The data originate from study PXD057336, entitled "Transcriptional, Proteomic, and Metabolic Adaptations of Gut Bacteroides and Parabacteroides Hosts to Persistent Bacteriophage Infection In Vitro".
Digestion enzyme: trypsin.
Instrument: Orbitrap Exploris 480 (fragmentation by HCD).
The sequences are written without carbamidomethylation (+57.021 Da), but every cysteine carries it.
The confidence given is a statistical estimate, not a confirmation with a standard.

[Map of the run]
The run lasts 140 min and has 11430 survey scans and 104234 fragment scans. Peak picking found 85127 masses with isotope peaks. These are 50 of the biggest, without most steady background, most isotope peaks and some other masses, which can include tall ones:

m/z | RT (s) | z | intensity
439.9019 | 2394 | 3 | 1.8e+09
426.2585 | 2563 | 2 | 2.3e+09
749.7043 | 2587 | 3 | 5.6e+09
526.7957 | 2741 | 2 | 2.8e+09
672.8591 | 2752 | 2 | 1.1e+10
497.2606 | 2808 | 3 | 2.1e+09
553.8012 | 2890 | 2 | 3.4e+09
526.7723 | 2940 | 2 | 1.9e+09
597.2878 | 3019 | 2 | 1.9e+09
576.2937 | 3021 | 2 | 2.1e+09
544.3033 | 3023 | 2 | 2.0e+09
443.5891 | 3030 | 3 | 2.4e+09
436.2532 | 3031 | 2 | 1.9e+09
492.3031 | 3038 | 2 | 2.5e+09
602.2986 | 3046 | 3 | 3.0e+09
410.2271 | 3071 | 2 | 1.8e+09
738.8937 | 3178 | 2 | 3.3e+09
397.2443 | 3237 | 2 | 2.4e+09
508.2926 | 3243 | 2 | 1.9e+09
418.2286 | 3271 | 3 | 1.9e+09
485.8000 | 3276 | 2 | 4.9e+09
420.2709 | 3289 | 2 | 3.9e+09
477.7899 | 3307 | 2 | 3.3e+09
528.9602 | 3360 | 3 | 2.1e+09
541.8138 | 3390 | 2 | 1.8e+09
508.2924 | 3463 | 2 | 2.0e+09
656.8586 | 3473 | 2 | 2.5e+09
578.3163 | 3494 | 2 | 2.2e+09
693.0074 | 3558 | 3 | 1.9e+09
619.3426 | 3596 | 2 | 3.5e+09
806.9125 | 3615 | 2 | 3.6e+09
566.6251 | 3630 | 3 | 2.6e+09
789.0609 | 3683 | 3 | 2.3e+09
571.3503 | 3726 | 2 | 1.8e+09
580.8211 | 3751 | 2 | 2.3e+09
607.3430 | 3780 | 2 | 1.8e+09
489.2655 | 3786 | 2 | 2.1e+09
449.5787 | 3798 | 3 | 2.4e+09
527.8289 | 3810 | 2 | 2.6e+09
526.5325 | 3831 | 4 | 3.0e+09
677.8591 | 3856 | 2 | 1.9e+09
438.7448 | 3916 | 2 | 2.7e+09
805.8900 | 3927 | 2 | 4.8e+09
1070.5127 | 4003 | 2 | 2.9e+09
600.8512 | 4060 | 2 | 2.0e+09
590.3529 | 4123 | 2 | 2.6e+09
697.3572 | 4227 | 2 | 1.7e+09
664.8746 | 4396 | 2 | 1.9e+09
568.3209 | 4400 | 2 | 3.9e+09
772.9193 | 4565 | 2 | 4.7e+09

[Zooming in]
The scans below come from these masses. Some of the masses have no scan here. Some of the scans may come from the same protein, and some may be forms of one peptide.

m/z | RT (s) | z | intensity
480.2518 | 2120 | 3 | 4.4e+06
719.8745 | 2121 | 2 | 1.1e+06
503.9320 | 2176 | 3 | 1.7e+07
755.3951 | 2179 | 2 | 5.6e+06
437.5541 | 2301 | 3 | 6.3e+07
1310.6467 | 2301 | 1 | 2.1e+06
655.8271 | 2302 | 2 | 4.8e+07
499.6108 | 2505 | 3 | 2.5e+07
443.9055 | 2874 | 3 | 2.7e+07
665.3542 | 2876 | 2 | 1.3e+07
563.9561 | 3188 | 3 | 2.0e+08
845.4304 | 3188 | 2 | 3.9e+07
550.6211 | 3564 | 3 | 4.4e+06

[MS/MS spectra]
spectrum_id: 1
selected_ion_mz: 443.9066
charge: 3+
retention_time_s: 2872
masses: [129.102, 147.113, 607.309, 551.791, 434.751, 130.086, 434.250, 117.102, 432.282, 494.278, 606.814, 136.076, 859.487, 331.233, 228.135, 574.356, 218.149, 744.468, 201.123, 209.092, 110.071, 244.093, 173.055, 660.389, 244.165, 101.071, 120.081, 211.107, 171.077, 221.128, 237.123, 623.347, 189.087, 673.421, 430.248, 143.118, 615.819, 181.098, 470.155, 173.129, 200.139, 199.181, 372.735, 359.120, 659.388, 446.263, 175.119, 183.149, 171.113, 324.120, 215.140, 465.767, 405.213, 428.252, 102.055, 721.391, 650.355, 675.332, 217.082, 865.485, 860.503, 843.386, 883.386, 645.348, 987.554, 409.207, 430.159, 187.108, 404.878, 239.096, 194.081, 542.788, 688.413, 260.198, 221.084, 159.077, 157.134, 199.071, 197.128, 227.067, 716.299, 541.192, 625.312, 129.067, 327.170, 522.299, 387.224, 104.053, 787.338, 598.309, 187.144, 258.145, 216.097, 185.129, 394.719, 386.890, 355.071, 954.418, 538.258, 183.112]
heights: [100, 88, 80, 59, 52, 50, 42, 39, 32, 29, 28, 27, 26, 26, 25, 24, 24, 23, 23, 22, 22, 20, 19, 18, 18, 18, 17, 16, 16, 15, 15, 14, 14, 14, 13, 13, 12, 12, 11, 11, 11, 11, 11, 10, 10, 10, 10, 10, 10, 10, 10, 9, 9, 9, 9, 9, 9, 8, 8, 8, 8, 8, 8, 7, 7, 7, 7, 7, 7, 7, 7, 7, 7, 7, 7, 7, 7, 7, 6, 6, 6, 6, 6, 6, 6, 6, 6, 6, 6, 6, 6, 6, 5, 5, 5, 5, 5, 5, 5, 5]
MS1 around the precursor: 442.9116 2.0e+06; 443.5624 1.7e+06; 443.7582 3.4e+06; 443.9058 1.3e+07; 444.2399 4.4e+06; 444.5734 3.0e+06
Matched peaks: 101.071 -> imm. Q, 129.102 -> y1-H2O, 130.086 -> y1-NH3, 147.113 -> y1, 200.139 -> a2, 211.107 -> b2-NH3, 228.135 -> b2, 244.093 -> int. DGA, 260.198 -> y2, 331.233 -> y3, 359.120 -> int. DGAD, 372.735 -> y7^2, 428.252 -> y4-H2O, 430.248 -> y8^2, 446.263 -> y4, 465.767 -> y9^2, 494.278 -> y10^2, 542.788 -> y11-H2O^2, 551.791 -> y11^2, 574.356 -> y5, 606.814 -> y12-H2O^2, 607.309 -> y12-NH3^2, 615.819 -> y12^2, 673.421 -> y6, 744.468 -> y7, 859.487 -> y8, 987.554 -> y10
Ranked matches:
- VQDGADAVKDALK | 99%
Protein: YtxH-like protein (BILFYP9_04624, A0A6N2XF66, Bacteroides intestinalis)

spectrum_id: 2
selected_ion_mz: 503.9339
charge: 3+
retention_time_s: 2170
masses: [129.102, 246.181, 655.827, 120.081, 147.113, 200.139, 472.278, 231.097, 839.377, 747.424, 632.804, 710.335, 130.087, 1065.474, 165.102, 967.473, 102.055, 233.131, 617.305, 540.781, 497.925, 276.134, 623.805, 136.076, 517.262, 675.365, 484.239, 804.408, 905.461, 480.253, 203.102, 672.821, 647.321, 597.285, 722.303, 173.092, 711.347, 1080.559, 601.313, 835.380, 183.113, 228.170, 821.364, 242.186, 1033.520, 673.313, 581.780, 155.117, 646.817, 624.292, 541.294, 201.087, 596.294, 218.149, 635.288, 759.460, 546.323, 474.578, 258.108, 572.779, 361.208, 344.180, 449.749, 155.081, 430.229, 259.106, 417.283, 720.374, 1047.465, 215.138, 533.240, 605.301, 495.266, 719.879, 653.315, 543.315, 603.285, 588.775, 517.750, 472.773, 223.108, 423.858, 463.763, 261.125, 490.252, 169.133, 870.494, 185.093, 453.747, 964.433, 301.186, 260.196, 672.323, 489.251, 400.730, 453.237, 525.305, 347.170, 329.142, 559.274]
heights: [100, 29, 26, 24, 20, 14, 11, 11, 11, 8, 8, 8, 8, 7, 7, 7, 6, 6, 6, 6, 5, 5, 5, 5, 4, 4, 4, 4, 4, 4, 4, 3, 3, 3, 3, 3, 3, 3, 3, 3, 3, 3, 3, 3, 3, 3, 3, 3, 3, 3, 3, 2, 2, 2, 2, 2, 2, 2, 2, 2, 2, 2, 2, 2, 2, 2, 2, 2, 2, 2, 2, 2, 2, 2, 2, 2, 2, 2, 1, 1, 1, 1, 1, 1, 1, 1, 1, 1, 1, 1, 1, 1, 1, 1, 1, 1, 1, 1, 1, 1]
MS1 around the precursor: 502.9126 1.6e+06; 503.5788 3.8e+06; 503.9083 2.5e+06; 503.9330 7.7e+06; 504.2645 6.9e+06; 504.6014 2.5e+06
Matched peaks: 102.055 -> imm. E, 129.102 -> y1-H2O, 130.087 -> y1-NH3, 136.076 -> imm. Y, 147.113 -> y1, 183.113 -> b2-NH3, 200.139 -> b2, 228.170 -> y2-H2O, 246.181 -> y2, 301.186 -> b3, 344.180 -> y3-NH3, 361.208 -> y3, 400.730 -> b7^2, 430.229 -> b4, 472.278 -> int. KTEI, 480.253 -> y12^3, 484.239 -> y8^2, 490.252 -> y4, 497.925 -> precursor-H2O^3, 525.305 -> b5-H2O, 540.781 -> y9^2, 543.315 -> b5, 596.294 -> y10-H2O^2, 605.301 -> y10^2, 623.805 -> b11-H2O^2, 624.292 -> b11-NH3^2, 632.804 -> b11^2, 646.817 -> y11-H2O^2, 647.321 -> y11-H2O^2 iso1, 653.315 -> y5, 655.827 -> y11^2, 710.335 -> y6, 719.879 -> y12^2, 821.364 -> y7-H2O, 839.377 -> y7, 967.473 -> y8, 1080.559 -> y9
Ranked matches:
- AKTEIKEGYEDVK | 99%
Protein: YtxH-like protein (BILFYP9_04624, A0A6N2XF66, Bacteroides intestinalis)
Probably mixed in: FQAEGATEEEAKAK (3+, m/z 503.58): 218.149 -> y2, 276.134 -> b2, 347.170 -> b3, 417.283 -> y4, 546.323 -> y5, 675.365 -> y6, 804.408 -> y7, 905.461 -> y8, 1033.520 -> y10

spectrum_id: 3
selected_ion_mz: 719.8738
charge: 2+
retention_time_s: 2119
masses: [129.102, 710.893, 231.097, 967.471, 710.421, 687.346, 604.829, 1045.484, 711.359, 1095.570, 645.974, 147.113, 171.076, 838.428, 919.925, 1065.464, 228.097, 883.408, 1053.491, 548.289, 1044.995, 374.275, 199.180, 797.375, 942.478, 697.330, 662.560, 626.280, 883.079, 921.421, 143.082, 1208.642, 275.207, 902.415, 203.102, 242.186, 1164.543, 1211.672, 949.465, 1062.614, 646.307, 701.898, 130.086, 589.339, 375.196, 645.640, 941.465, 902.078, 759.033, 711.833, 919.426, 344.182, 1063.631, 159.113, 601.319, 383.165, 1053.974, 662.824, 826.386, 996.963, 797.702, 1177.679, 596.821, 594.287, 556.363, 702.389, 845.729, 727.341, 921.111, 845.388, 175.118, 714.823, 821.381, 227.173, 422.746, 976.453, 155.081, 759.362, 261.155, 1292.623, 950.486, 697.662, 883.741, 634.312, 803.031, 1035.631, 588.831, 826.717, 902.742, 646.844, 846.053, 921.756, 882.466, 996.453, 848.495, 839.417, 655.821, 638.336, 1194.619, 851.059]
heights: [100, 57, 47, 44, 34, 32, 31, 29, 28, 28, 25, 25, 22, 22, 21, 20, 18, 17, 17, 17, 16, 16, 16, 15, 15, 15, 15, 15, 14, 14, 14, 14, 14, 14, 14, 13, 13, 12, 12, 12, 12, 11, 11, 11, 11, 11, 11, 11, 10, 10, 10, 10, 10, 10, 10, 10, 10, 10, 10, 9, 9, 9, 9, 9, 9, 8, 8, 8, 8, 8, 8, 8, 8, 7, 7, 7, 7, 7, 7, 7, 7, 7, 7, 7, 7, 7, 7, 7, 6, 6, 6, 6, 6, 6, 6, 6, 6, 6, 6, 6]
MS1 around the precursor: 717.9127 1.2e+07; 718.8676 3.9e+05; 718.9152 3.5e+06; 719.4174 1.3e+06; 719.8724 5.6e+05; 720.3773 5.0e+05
Matched peaks: 129.102 -> y1-H2O, 130.086 -> y1-NH3, 147.113 -> y1, 203.102 -> a2, 231.097 -> b2, 275.207 -> y2, 344.182 -> b3, 374.275 -> y3, 548.289 -> y9^2, 601.319 -> b5, 604.829 -> y10^2, 711.359 -> precursor-NH3^2, 838.428 -> y7, 949.465 -> y8-H2O, 967.471 -> y8, 1065.464 -> b9, 1095.570 -> y9, 1164.543 -> b10, 1208.642 -> y10, 1292.623 -> b11
Ranked matches:
- TEIKEGYEDVKK | 99%
Protein: YtxH-like protein (BILFYP9_04624, A0A6N2XF66, Bacteroides intestinalis)

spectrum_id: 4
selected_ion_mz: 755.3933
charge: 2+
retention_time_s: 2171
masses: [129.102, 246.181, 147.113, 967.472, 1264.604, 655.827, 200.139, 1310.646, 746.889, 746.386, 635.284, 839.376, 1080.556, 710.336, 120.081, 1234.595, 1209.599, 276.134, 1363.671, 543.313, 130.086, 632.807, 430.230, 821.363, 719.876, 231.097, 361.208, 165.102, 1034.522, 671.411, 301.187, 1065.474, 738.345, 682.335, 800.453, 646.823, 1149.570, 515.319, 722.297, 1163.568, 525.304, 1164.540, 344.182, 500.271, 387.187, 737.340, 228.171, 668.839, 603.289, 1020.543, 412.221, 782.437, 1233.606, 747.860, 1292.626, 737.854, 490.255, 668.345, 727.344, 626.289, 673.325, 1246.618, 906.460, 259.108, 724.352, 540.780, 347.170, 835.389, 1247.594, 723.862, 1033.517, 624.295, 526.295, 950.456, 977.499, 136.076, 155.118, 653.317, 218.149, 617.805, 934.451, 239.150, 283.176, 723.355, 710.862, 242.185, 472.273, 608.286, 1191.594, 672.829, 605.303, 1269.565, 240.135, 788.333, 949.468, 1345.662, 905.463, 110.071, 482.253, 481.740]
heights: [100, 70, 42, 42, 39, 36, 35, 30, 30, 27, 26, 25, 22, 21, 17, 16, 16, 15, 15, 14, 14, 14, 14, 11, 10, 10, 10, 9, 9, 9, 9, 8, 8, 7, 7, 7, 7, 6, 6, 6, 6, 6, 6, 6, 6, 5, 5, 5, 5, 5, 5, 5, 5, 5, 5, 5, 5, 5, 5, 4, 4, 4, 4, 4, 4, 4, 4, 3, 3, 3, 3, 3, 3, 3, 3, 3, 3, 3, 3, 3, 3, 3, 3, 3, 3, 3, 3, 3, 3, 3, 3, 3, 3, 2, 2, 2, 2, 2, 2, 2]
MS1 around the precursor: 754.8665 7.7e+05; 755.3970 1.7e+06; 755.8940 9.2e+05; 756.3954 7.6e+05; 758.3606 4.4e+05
The same neutral mass as scan 2, at another charge and at about the same time. Recurring here: that scan's y6, y7, y8, y9, y9^2, y10^2, y11^2 and y12^2.
Matched peaks: 129.102 -> y1-H2O, 130.086 -> y1-NH3, 136.076 -> imm. Y, 147.113 -> y1, 200.139 -> b2, 228.171 -> y2-H2O, 231.097 -> int. TE, 242.185 -> int. IK, 246.181 -> y2, 283.176 -> b3-H2O, 301.187 -> b3, 344.182 -> y3-NH3, 361.208 -> y3, 412.221 -> b4-H2O, 430.230 -> b4, 472.273 -> int. KTEI, 490.255 -> y4, 500.271 -> int. EIKE, 515.319 -> a5, 525.304 -> b5-H2O, 540.780 -> y9^2, 543.313 -> b5, 605.303 -> y10^2, 624.295 -> b11-NH3^2, 632.807 -> b11^2, 646.823 -> y11-H2O^2, 653.317 -> y5, 655.827 -> y11^2, 671.411 -> b6, 682.335 -> b12^2, 710.336 -> y6, 710.862 -> y12-H2O^2, 719.876 -> y12^2, 746.386 -> precursor-H2O^2, 746.889 -> precursor-H2O^2 iso1, 782.437 -> b7-H2O, 800.453 -> b7, 821.363 -> y7-H2O, 839.376 -> y7, 949.468 -> y8-H2O, 967.472 -> y8, 1020.543 -> b9, 1080.556 -> y9, 1149.570 -> b10, 1191.594 -> y10-H2O, 1209.599 -> y10, 1264.604 -> b11, 1292.626 -> y11-H2O, 1310.646 -> y11, 1345.662 -> b12-H2O, 1363.671 -> b12
Ranked matches:
- AKTEIKEGYEDVK | 99%
Protein: YtxH-like protein (BILFYP9_04624, A0A6N2XF66, Bacteroides intestinalis)

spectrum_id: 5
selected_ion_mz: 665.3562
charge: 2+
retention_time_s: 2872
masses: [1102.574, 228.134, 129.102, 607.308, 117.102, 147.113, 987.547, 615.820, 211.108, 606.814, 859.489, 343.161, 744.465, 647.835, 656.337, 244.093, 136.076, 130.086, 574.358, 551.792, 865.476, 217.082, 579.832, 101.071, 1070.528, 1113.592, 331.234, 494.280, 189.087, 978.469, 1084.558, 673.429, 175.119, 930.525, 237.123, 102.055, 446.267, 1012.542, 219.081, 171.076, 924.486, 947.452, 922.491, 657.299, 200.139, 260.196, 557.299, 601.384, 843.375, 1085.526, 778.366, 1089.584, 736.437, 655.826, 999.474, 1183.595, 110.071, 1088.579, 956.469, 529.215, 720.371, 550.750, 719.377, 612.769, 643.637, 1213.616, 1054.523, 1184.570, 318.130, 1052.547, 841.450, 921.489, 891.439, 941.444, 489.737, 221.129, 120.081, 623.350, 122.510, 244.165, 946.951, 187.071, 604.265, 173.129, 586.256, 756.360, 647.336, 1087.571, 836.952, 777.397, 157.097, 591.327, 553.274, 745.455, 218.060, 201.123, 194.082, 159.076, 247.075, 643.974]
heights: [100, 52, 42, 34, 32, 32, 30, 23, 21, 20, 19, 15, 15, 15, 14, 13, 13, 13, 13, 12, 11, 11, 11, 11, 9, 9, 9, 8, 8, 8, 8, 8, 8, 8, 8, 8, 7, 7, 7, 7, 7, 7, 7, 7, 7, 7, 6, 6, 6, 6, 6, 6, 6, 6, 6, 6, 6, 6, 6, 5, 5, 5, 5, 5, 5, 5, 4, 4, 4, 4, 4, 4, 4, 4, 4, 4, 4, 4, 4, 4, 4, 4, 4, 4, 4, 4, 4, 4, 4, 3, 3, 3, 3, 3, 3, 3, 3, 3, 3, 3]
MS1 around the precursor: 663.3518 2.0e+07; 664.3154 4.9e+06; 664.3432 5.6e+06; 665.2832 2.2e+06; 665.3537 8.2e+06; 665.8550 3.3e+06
The same neutral mass as scan 1, in a different charge state and at about the same time. Recurring here: scan 1's y5, y6, y7, y8, y10, y10^2, y11^2 and y12^2.
Matched peaks: 101.071 -> imm. Q, 129.102 -> y1-H2O, 130.086 -> y1-NH3, 147.113 -> y1, 159.076 -> int. AD-CO, 187.071 -> int. AD, 200.139 -> a2, 211.108 -> b2-NH3, 228.134 -> b2, 244.093 -> int. QD, 260.196 -> y2, 331.234 -> y3, 343.161 -> b3, 494.280 -> y10^2, 551.792 -> y11^2, 574.358 -> y5, 606.814 -> y12-H2O^2, 607.308 -> y12-NH3^2, 615.820 -> y12^2, 673.429 -> y6, 744.465 -> y7, 756.360 -> b8, 859.489 -> y8, 930.525 -> y9, 987.547 -> y10, 999.474 -> b10, 1084.558 -> y11-H2O, 1102.574 -> y11, 1183.595 -> b12, 1213.616 -> y12-NH3
Ranked matches:
- VQDGADAVKDALK | 99%
Protein: YtxH-like protein (BILFYP9_04624, A0A6N2XF66, Bacteroides intestinalis)
Probably mixed in: SETFEINAYKK (2+, m/z 665.34): 217.082 -> b2, 318.130 -> b3, 623.350 -> y5, 736.437 -> y6, 865.476 -> y7, 1012.542 -> y8, 1113.592 -> y9

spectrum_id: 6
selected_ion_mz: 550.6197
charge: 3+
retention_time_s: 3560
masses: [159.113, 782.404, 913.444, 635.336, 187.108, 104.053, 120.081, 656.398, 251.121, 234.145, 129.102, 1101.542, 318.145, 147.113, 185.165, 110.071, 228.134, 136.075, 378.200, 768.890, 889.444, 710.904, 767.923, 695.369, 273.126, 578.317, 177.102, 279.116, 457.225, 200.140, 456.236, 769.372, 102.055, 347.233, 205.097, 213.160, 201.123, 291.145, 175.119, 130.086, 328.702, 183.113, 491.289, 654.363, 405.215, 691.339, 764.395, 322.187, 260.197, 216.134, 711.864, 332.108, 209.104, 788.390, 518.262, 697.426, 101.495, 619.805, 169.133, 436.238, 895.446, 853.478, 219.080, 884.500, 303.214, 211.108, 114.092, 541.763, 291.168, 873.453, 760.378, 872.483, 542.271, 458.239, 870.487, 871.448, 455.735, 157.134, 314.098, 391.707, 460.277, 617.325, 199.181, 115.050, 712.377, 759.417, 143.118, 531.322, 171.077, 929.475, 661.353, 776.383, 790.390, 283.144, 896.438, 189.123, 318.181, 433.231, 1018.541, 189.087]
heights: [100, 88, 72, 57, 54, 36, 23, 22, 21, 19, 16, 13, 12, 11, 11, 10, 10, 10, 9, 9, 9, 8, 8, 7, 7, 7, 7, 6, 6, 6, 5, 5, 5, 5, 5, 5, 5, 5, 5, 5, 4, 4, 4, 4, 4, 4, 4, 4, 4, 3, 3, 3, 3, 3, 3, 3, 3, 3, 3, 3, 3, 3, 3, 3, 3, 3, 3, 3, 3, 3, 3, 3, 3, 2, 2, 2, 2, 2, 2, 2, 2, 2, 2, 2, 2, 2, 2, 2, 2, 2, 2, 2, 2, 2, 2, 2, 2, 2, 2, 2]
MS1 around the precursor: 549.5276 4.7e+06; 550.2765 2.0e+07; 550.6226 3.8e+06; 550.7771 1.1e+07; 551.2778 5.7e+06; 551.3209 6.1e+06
Matched peaks: 102.055 -> imm. E, 110.071 -> imm. H, 129.102 -> y1-H2O, 130.086 -> y1-NH3, 147.113 -> y1, 200.140 -> a2, 211.108 -> b2-NH3, 228.134 -> b2, 260.197 -> y2, 542.271 -> y10-H2O^2, 619.805 -> y11^2, 661.353 -> y6, 711.864 -> y13^2, 760.378 -> y14-NH3^2, 768.890 -> y14^2, 776.383 -> y7, 871.448 -> y8-H2O, 1101.542 -> y10
Ranked matches:
- INIAHPDIDNASELK | 90%
Protein: ATP-dependent DNA helicase RecG (HMPREF2531_00684, A0A139LT23, Bacteroides intestinalis)
Probably mixed in: SVMFGSLSGSK (2+, m/z 550.28): 187.108 -> b2, 234.145 -> y2, 291.168 -> y3, 318.145 -> b3, 378.200 -> y4, 578.317 -> y6, 635.336 -> y7, 782.404 -> y8, 913.444 -> y9

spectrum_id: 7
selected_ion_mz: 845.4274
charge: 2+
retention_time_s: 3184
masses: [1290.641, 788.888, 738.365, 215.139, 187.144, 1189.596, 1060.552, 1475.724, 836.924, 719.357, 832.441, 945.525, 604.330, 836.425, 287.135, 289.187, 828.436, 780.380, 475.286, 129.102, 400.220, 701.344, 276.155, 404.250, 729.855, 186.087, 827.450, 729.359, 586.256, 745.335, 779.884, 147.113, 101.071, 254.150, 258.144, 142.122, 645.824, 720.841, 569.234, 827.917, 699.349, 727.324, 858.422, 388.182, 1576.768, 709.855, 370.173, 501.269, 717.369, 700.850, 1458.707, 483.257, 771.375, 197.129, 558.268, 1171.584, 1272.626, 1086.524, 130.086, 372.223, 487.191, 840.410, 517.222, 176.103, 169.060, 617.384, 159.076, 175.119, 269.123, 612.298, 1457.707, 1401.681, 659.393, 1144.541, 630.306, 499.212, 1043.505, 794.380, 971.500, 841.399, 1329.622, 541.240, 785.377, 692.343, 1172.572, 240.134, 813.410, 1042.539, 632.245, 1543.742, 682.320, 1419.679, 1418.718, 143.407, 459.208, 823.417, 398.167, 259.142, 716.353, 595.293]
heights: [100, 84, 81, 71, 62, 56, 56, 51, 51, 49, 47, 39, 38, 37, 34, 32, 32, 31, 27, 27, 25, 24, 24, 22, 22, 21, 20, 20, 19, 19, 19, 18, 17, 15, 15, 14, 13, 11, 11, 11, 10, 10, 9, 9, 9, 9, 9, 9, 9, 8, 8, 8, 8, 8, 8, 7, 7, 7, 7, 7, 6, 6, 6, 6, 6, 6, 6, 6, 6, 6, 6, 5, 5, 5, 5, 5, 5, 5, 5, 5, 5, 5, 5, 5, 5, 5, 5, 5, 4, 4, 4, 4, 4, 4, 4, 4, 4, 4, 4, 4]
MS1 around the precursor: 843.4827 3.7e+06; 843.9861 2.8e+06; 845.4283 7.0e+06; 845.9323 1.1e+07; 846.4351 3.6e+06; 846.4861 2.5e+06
Matched peaks: 101.071 -> imm. Q, 129.102 -> y1-H2O, 130.086 -> y1-NH3, 147.113 -> y1, 159.076 -> int. TG, 186.087 -> int. GQ, 187.144 -> a2, 197.129 -> b2-H2O, 215.139 -> b2, 254.150 -> b3-H2O, 258.144 -> y2-H2O, 269.123 -> int. TGQ-H2O, 276.155 -> y2, 287.135 -> int. TGQ, 372.223 -> a4, 388.182 -> int. TGQT, 400.220 -> b4, 404.250 -> y3, 459.208 -> int. TEDL, 475.286 -> y4, 483.257 -> b5-H2O, 501.269 -> b5, 604.330 -> y5, 612.298 -> b6-H2O, 630.306 -> b6, 645.824 -> y11^2, 699.349 -> b13-NH3^2, 700.850 -> y12-H2O^2, 701.344 -> y6-H2O, 709.855 -> y12^2, 719.357 -> y6, 727.324 -> b7-H2O, 729.359 -> y13-H2O^2, 729.855 -> y13-NH3^2, 738.365 -> y13^2, 745.335 -> b7, 779.884 -> y14-H2O^2, 780.380 -> y14-NH3^2, 788.888 -> y14^2, 832.441 -> y7, 836.425 -> precursor-H2O^2, 836.924 -> precursor-NH3^2, 840.410 -> b8-H2O, 841.399 -> b8-NH3, 858.422 -> b8, 945.525 -> y8, 971.500 -> b9, 1042.539 -> y9-H2O, 1060.552 -> y9, 1086.524 -> b10, 1171.584 -> y10-H2O, 1172.572 -> y10-NH3, 1189.596 -> y10, 1272.626 -> y11-H2O, 1290.641 -> y11, 1401.681 -> y12-NH3, 1457.707 -> y13-H2O, 1458.707 -> y13-NH3, 1475.724 -> y13, 1543.742 -> b14, 1576.768 -> y14
Ranked matches:
- ITGQTEDLLDEAKEK | 99%
Protein: YtxH-like protein (BILFYP9_04624, A0A6N2XF66, Bacteroides intestinalis)

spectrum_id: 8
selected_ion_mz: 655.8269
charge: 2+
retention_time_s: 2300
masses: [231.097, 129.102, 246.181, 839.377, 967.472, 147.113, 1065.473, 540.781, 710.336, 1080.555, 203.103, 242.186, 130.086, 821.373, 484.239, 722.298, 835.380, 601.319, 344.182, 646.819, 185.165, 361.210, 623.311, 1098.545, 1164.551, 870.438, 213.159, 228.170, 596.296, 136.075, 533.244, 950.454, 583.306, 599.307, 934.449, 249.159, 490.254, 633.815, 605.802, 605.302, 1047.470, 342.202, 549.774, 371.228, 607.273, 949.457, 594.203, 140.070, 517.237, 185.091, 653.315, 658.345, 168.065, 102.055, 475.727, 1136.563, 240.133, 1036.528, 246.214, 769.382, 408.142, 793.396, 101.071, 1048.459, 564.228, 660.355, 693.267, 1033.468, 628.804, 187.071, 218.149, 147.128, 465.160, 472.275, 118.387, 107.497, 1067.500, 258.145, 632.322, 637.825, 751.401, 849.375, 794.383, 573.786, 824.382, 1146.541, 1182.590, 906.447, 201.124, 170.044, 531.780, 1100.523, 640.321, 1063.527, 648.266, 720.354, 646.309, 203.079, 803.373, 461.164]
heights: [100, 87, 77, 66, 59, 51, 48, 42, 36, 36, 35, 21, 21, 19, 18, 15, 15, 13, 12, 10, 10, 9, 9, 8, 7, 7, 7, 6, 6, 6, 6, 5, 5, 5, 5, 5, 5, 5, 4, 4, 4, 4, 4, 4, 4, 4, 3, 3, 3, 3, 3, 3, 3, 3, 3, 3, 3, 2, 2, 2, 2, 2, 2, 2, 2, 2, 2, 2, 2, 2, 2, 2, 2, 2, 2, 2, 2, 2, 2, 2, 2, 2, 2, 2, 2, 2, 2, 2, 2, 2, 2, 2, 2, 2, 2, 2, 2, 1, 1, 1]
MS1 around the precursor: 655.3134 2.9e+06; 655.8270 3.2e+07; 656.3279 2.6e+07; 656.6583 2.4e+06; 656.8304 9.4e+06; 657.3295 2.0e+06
Relative to scan 3, the neutral mass is about 128.09 Da lighter. Recurring here: scan 3's b2, b3, b5, b9, b10 and y1. Shifted by that mass, divided by the ion's charge: that scan's y3 to 246.181 (y2 here), y7 to 710.336 (y6 here), y8 to 839.377 (y7 here), y9 to 967.472 (y8 here), y9^2 to 484.239 (y8^2 here).
Matched peaks: 102.055 -> imm. E, 129.102 -> y1-H2O, 130.086 -> y1-NH3, 136.075 -> imm. Y, 147.113 -> y1, 187.071 -> int. EG, 203.103 -> a2, 228.170 -> y2-H2O, 231.097 -> b2, 240.133 -> int. KE-H2O, 242.186 -> int. IK, 246.181 -> y2, 258.145 -> int. KE, 344.182 -> b3, 361.210 -> y3, 371.228 -> int. EIK, 408.142 -> int. YED, 465.160 -> int. GYED, 472.275 -> b4, 475.727 -> b8^2, 484.239 -> y8^2, 490.254 -> y4, 531.780 -> y9-H2O^2, 533.244 -> b9^2, 540.781 -> y9^2, 583.306 -> b5-H2O, 596.296 -> y10-H2O^2, 601.319 -> b5, 605.302 -> y10^2, 605.802 -> y10^2 iso1, 646.819 -> precursor-H2O^2, 653.315 -> y5, 658.345 -> b6, 710.336 -> y6, 821.373 -> y7-H2O, 839.377 -> y7, 949.457 -> y8-H2O, 950.454 -> b8, 967.472 -> y8, 1047.470 -> b9-H2O, 1063.527 -> y9-NH3, 1065.473 -> b9, 1080.555 -> y9, 1146.541 -> b10-H2O, 1164.551 -> b10
Ranked matches:
- TEIKEGYEDVK | 99%
Protein: YtxH-like protein (BILFYP9_04624, A0A6N2XF66, Bacteroides intestinalis)
Probably mixed in: IVEVTHEEVQK (2+, m/z 655.85): 213.159 -> b2, 342.202 -> b3, 632.322 -> y5, 769.382 -> y6, 1036.528 -> b9, 1098.545 -> y9

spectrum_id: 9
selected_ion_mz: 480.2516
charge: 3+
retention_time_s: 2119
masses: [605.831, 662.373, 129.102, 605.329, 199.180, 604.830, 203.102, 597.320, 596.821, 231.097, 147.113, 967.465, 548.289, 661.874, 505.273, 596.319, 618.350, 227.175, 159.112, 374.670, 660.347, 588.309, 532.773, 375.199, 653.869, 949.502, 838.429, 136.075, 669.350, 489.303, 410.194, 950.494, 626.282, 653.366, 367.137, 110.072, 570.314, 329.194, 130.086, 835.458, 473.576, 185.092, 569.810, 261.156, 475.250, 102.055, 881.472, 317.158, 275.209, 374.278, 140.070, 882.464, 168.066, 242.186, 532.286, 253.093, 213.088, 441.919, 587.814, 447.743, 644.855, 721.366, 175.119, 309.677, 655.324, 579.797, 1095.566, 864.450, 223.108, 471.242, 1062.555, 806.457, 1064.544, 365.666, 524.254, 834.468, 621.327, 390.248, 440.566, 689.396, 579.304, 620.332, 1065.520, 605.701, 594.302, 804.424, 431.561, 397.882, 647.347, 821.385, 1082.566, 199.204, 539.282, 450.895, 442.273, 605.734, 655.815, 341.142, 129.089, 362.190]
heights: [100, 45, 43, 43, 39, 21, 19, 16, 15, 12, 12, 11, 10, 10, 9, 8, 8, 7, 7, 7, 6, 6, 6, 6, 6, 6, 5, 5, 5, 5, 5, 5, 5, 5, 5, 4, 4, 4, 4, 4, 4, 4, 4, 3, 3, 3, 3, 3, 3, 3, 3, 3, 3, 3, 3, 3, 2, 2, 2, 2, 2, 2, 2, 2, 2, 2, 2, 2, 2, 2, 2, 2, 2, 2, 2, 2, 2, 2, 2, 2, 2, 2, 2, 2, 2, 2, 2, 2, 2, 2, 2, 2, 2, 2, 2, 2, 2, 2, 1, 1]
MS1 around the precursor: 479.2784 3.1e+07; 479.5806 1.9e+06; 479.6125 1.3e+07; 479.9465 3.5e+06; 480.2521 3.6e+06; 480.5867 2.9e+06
Same neutral mass as scan 3, at another charge and at about the same time. Shared peaks include scan 3's y1, y2, y3, y7, y8, y9, y9^2 and y10^2.
Matched peaks: 102.055 -> imm. E, 129.102 -> y1-H2O, 130.086 -> y1-NH3, 136.075 -> imm. Y, 147.113 -> y1, 203.102 -> a2, 213.088 -> b2-H2O, 231.097 -> b2, 275.209 -> y2, 309.677 -> y5^2, 374.278 -> y3, 489.303 -> y4, 539.282 -> y9-H2O^2, 548.289 -> y9^2, 596.319 -> y10-NH3^2, 604.830 -> y10^2, 618.350 -> y5, 660.347 -> y11-H2O^2, 669.350 -> y11^2, 838.429 -> y7, 967.465 -> y8, 1095.566 -> y9
Ranked matches:
- TEIKEGYEDVKK | 99%
Protein: YtxH-like protein (BILFYP9_04624, A0A6N2XF66, Bacteroides intestinalis)
Probably mixed in: SGTHIHDAIDSKR (3+, m/z 479.58): 175.119 -> y1, 390.248 -> y3, 505.273 -> y4, 689.396 -> y6, 804.424 -> y7

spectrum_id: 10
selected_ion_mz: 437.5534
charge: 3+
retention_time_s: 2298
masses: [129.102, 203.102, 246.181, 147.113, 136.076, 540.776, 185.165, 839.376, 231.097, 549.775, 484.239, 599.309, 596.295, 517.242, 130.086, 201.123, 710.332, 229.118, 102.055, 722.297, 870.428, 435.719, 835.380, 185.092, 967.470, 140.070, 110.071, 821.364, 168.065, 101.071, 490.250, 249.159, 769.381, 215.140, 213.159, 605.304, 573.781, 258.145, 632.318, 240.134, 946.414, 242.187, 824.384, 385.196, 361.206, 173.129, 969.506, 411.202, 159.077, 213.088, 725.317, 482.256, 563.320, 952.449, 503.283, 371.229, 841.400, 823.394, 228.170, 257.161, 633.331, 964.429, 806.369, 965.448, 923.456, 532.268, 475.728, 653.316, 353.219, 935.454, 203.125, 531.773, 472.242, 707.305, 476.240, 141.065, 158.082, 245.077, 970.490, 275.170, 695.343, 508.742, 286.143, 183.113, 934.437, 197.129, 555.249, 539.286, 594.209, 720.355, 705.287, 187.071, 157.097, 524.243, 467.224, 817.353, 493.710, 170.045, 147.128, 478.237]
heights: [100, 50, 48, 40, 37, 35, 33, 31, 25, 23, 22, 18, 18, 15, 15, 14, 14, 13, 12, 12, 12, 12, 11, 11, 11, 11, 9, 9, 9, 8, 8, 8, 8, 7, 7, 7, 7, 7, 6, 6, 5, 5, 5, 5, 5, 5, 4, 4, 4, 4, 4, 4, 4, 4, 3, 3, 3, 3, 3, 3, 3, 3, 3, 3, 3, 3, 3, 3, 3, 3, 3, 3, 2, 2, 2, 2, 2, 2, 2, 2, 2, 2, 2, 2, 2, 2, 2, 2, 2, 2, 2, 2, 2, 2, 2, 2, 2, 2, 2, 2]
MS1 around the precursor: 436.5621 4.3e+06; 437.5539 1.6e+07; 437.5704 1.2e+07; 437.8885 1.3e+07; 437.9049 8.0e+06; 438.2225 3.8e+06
Same neutral mass as scan 8, at another charge and at about the same time. Recurring here: that scan's y4, y5, y6, y7, y8, y8^2, y9^2 and y10^2.
Matched peaks: 102.055 -> imm. E, 129.102 -> y1-H2O, 130.086 -> y1-NH3, 136.076 -> imm. Y, 147.113 -> y1, 159.077 -> int. EG-CO, 187.071 -> int. EG, 203.102 -> a2, 213.088 -> b2-H2O, 228.170 -> y2-H2O, 231.097 -> b2, 240.134 -> int. KE-H2O, 242.187 -> int. IK, 245.077 -> int. ED, 246.181 -> y2, 258.145 -> int. KE, 353.219 -> int. EIK-H2O, 361.206 -> y3, 371.229 -> int. EIK, 411.202 -> b7^2, 472.242 -> y4-H2O, 475.728 -> b8^2, 484.239 -> y8^2, 490.250 -> y4, 531.773 -> y9-H2O^2, 532.268 -> y9-NH3^2, 540.776 -> y9^2, 596.295 -> y10-H2O^2, 605.304 -> y10^2, 653.316 -> y5, 710.332 -> y6, 821.364 -> y7-H2O, 839.376 -> y7, 967.470 -> y8
Ranked matches:
- TEIKEGYEDVK | 99%
Protein: YtxH-like protein (BILFYP9_04624, A0A6N2XF66, Bacteroides intestinalis)

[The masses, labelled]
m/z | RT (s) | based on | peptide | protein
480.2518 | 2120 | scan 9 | TEIKEGYEDVKK | YtxH-like protein (A0A6N2XF66)
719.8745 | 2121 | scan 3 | TEIKEGYEDVKK | YtxH-like protein (A0A6N2XF66)
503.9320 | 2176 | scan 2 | AKTEIKEGYEDVK | YtxH-like protein (A0A6N2XF66)
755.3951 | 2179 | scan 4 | AKTEIKEGYEDVK | YtxH-like protein (A0A6N2XF66)
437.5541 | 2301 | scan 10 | TEIKEGYEDVK | YtxH-like protein (A0A6N2XF66)
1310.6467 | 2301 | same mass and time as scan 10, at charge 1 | TEIKEGYEDVK | YtxH-like protein (A0A6N2XF66)
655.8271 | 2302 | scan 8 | TEIKEGYEDVK | YtxH-like protein (A0A6N2XF66)
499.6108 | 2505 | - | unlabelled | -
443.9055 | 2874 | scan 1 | VQDGADAVKDALK | YtxH-like protein (A0A6N2XF66)
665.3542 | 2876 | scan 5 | VQDGADAVKDALK | YtxH-like protein (A0A6N2XF66)
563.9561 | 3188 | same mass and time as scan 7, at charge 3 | ITGQTEDLLDEAKEK | YtxH-like protein (A0A6N2XF66)
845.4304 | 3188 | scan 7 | ITGQTEDLLDEAKEK | YtxH-like protein (A0A6N2XF66)
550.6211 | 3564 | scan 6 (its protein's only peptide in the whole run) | INIAHPDIDNASELK | ATP-dependent DNA helicase RecG (A0A139LT23) (rests on one peptide)

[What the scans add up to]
- Scans 1, 2, 3, 4, 5, 7, 8, 9 and 10: 5 peptides of YtxH-like protein (BILFYP9_04624, A0A6N2XF66, Bacteroides intestinalis). These scans cover residues 45-59, 75-87 and 100-113 of its 116 residues.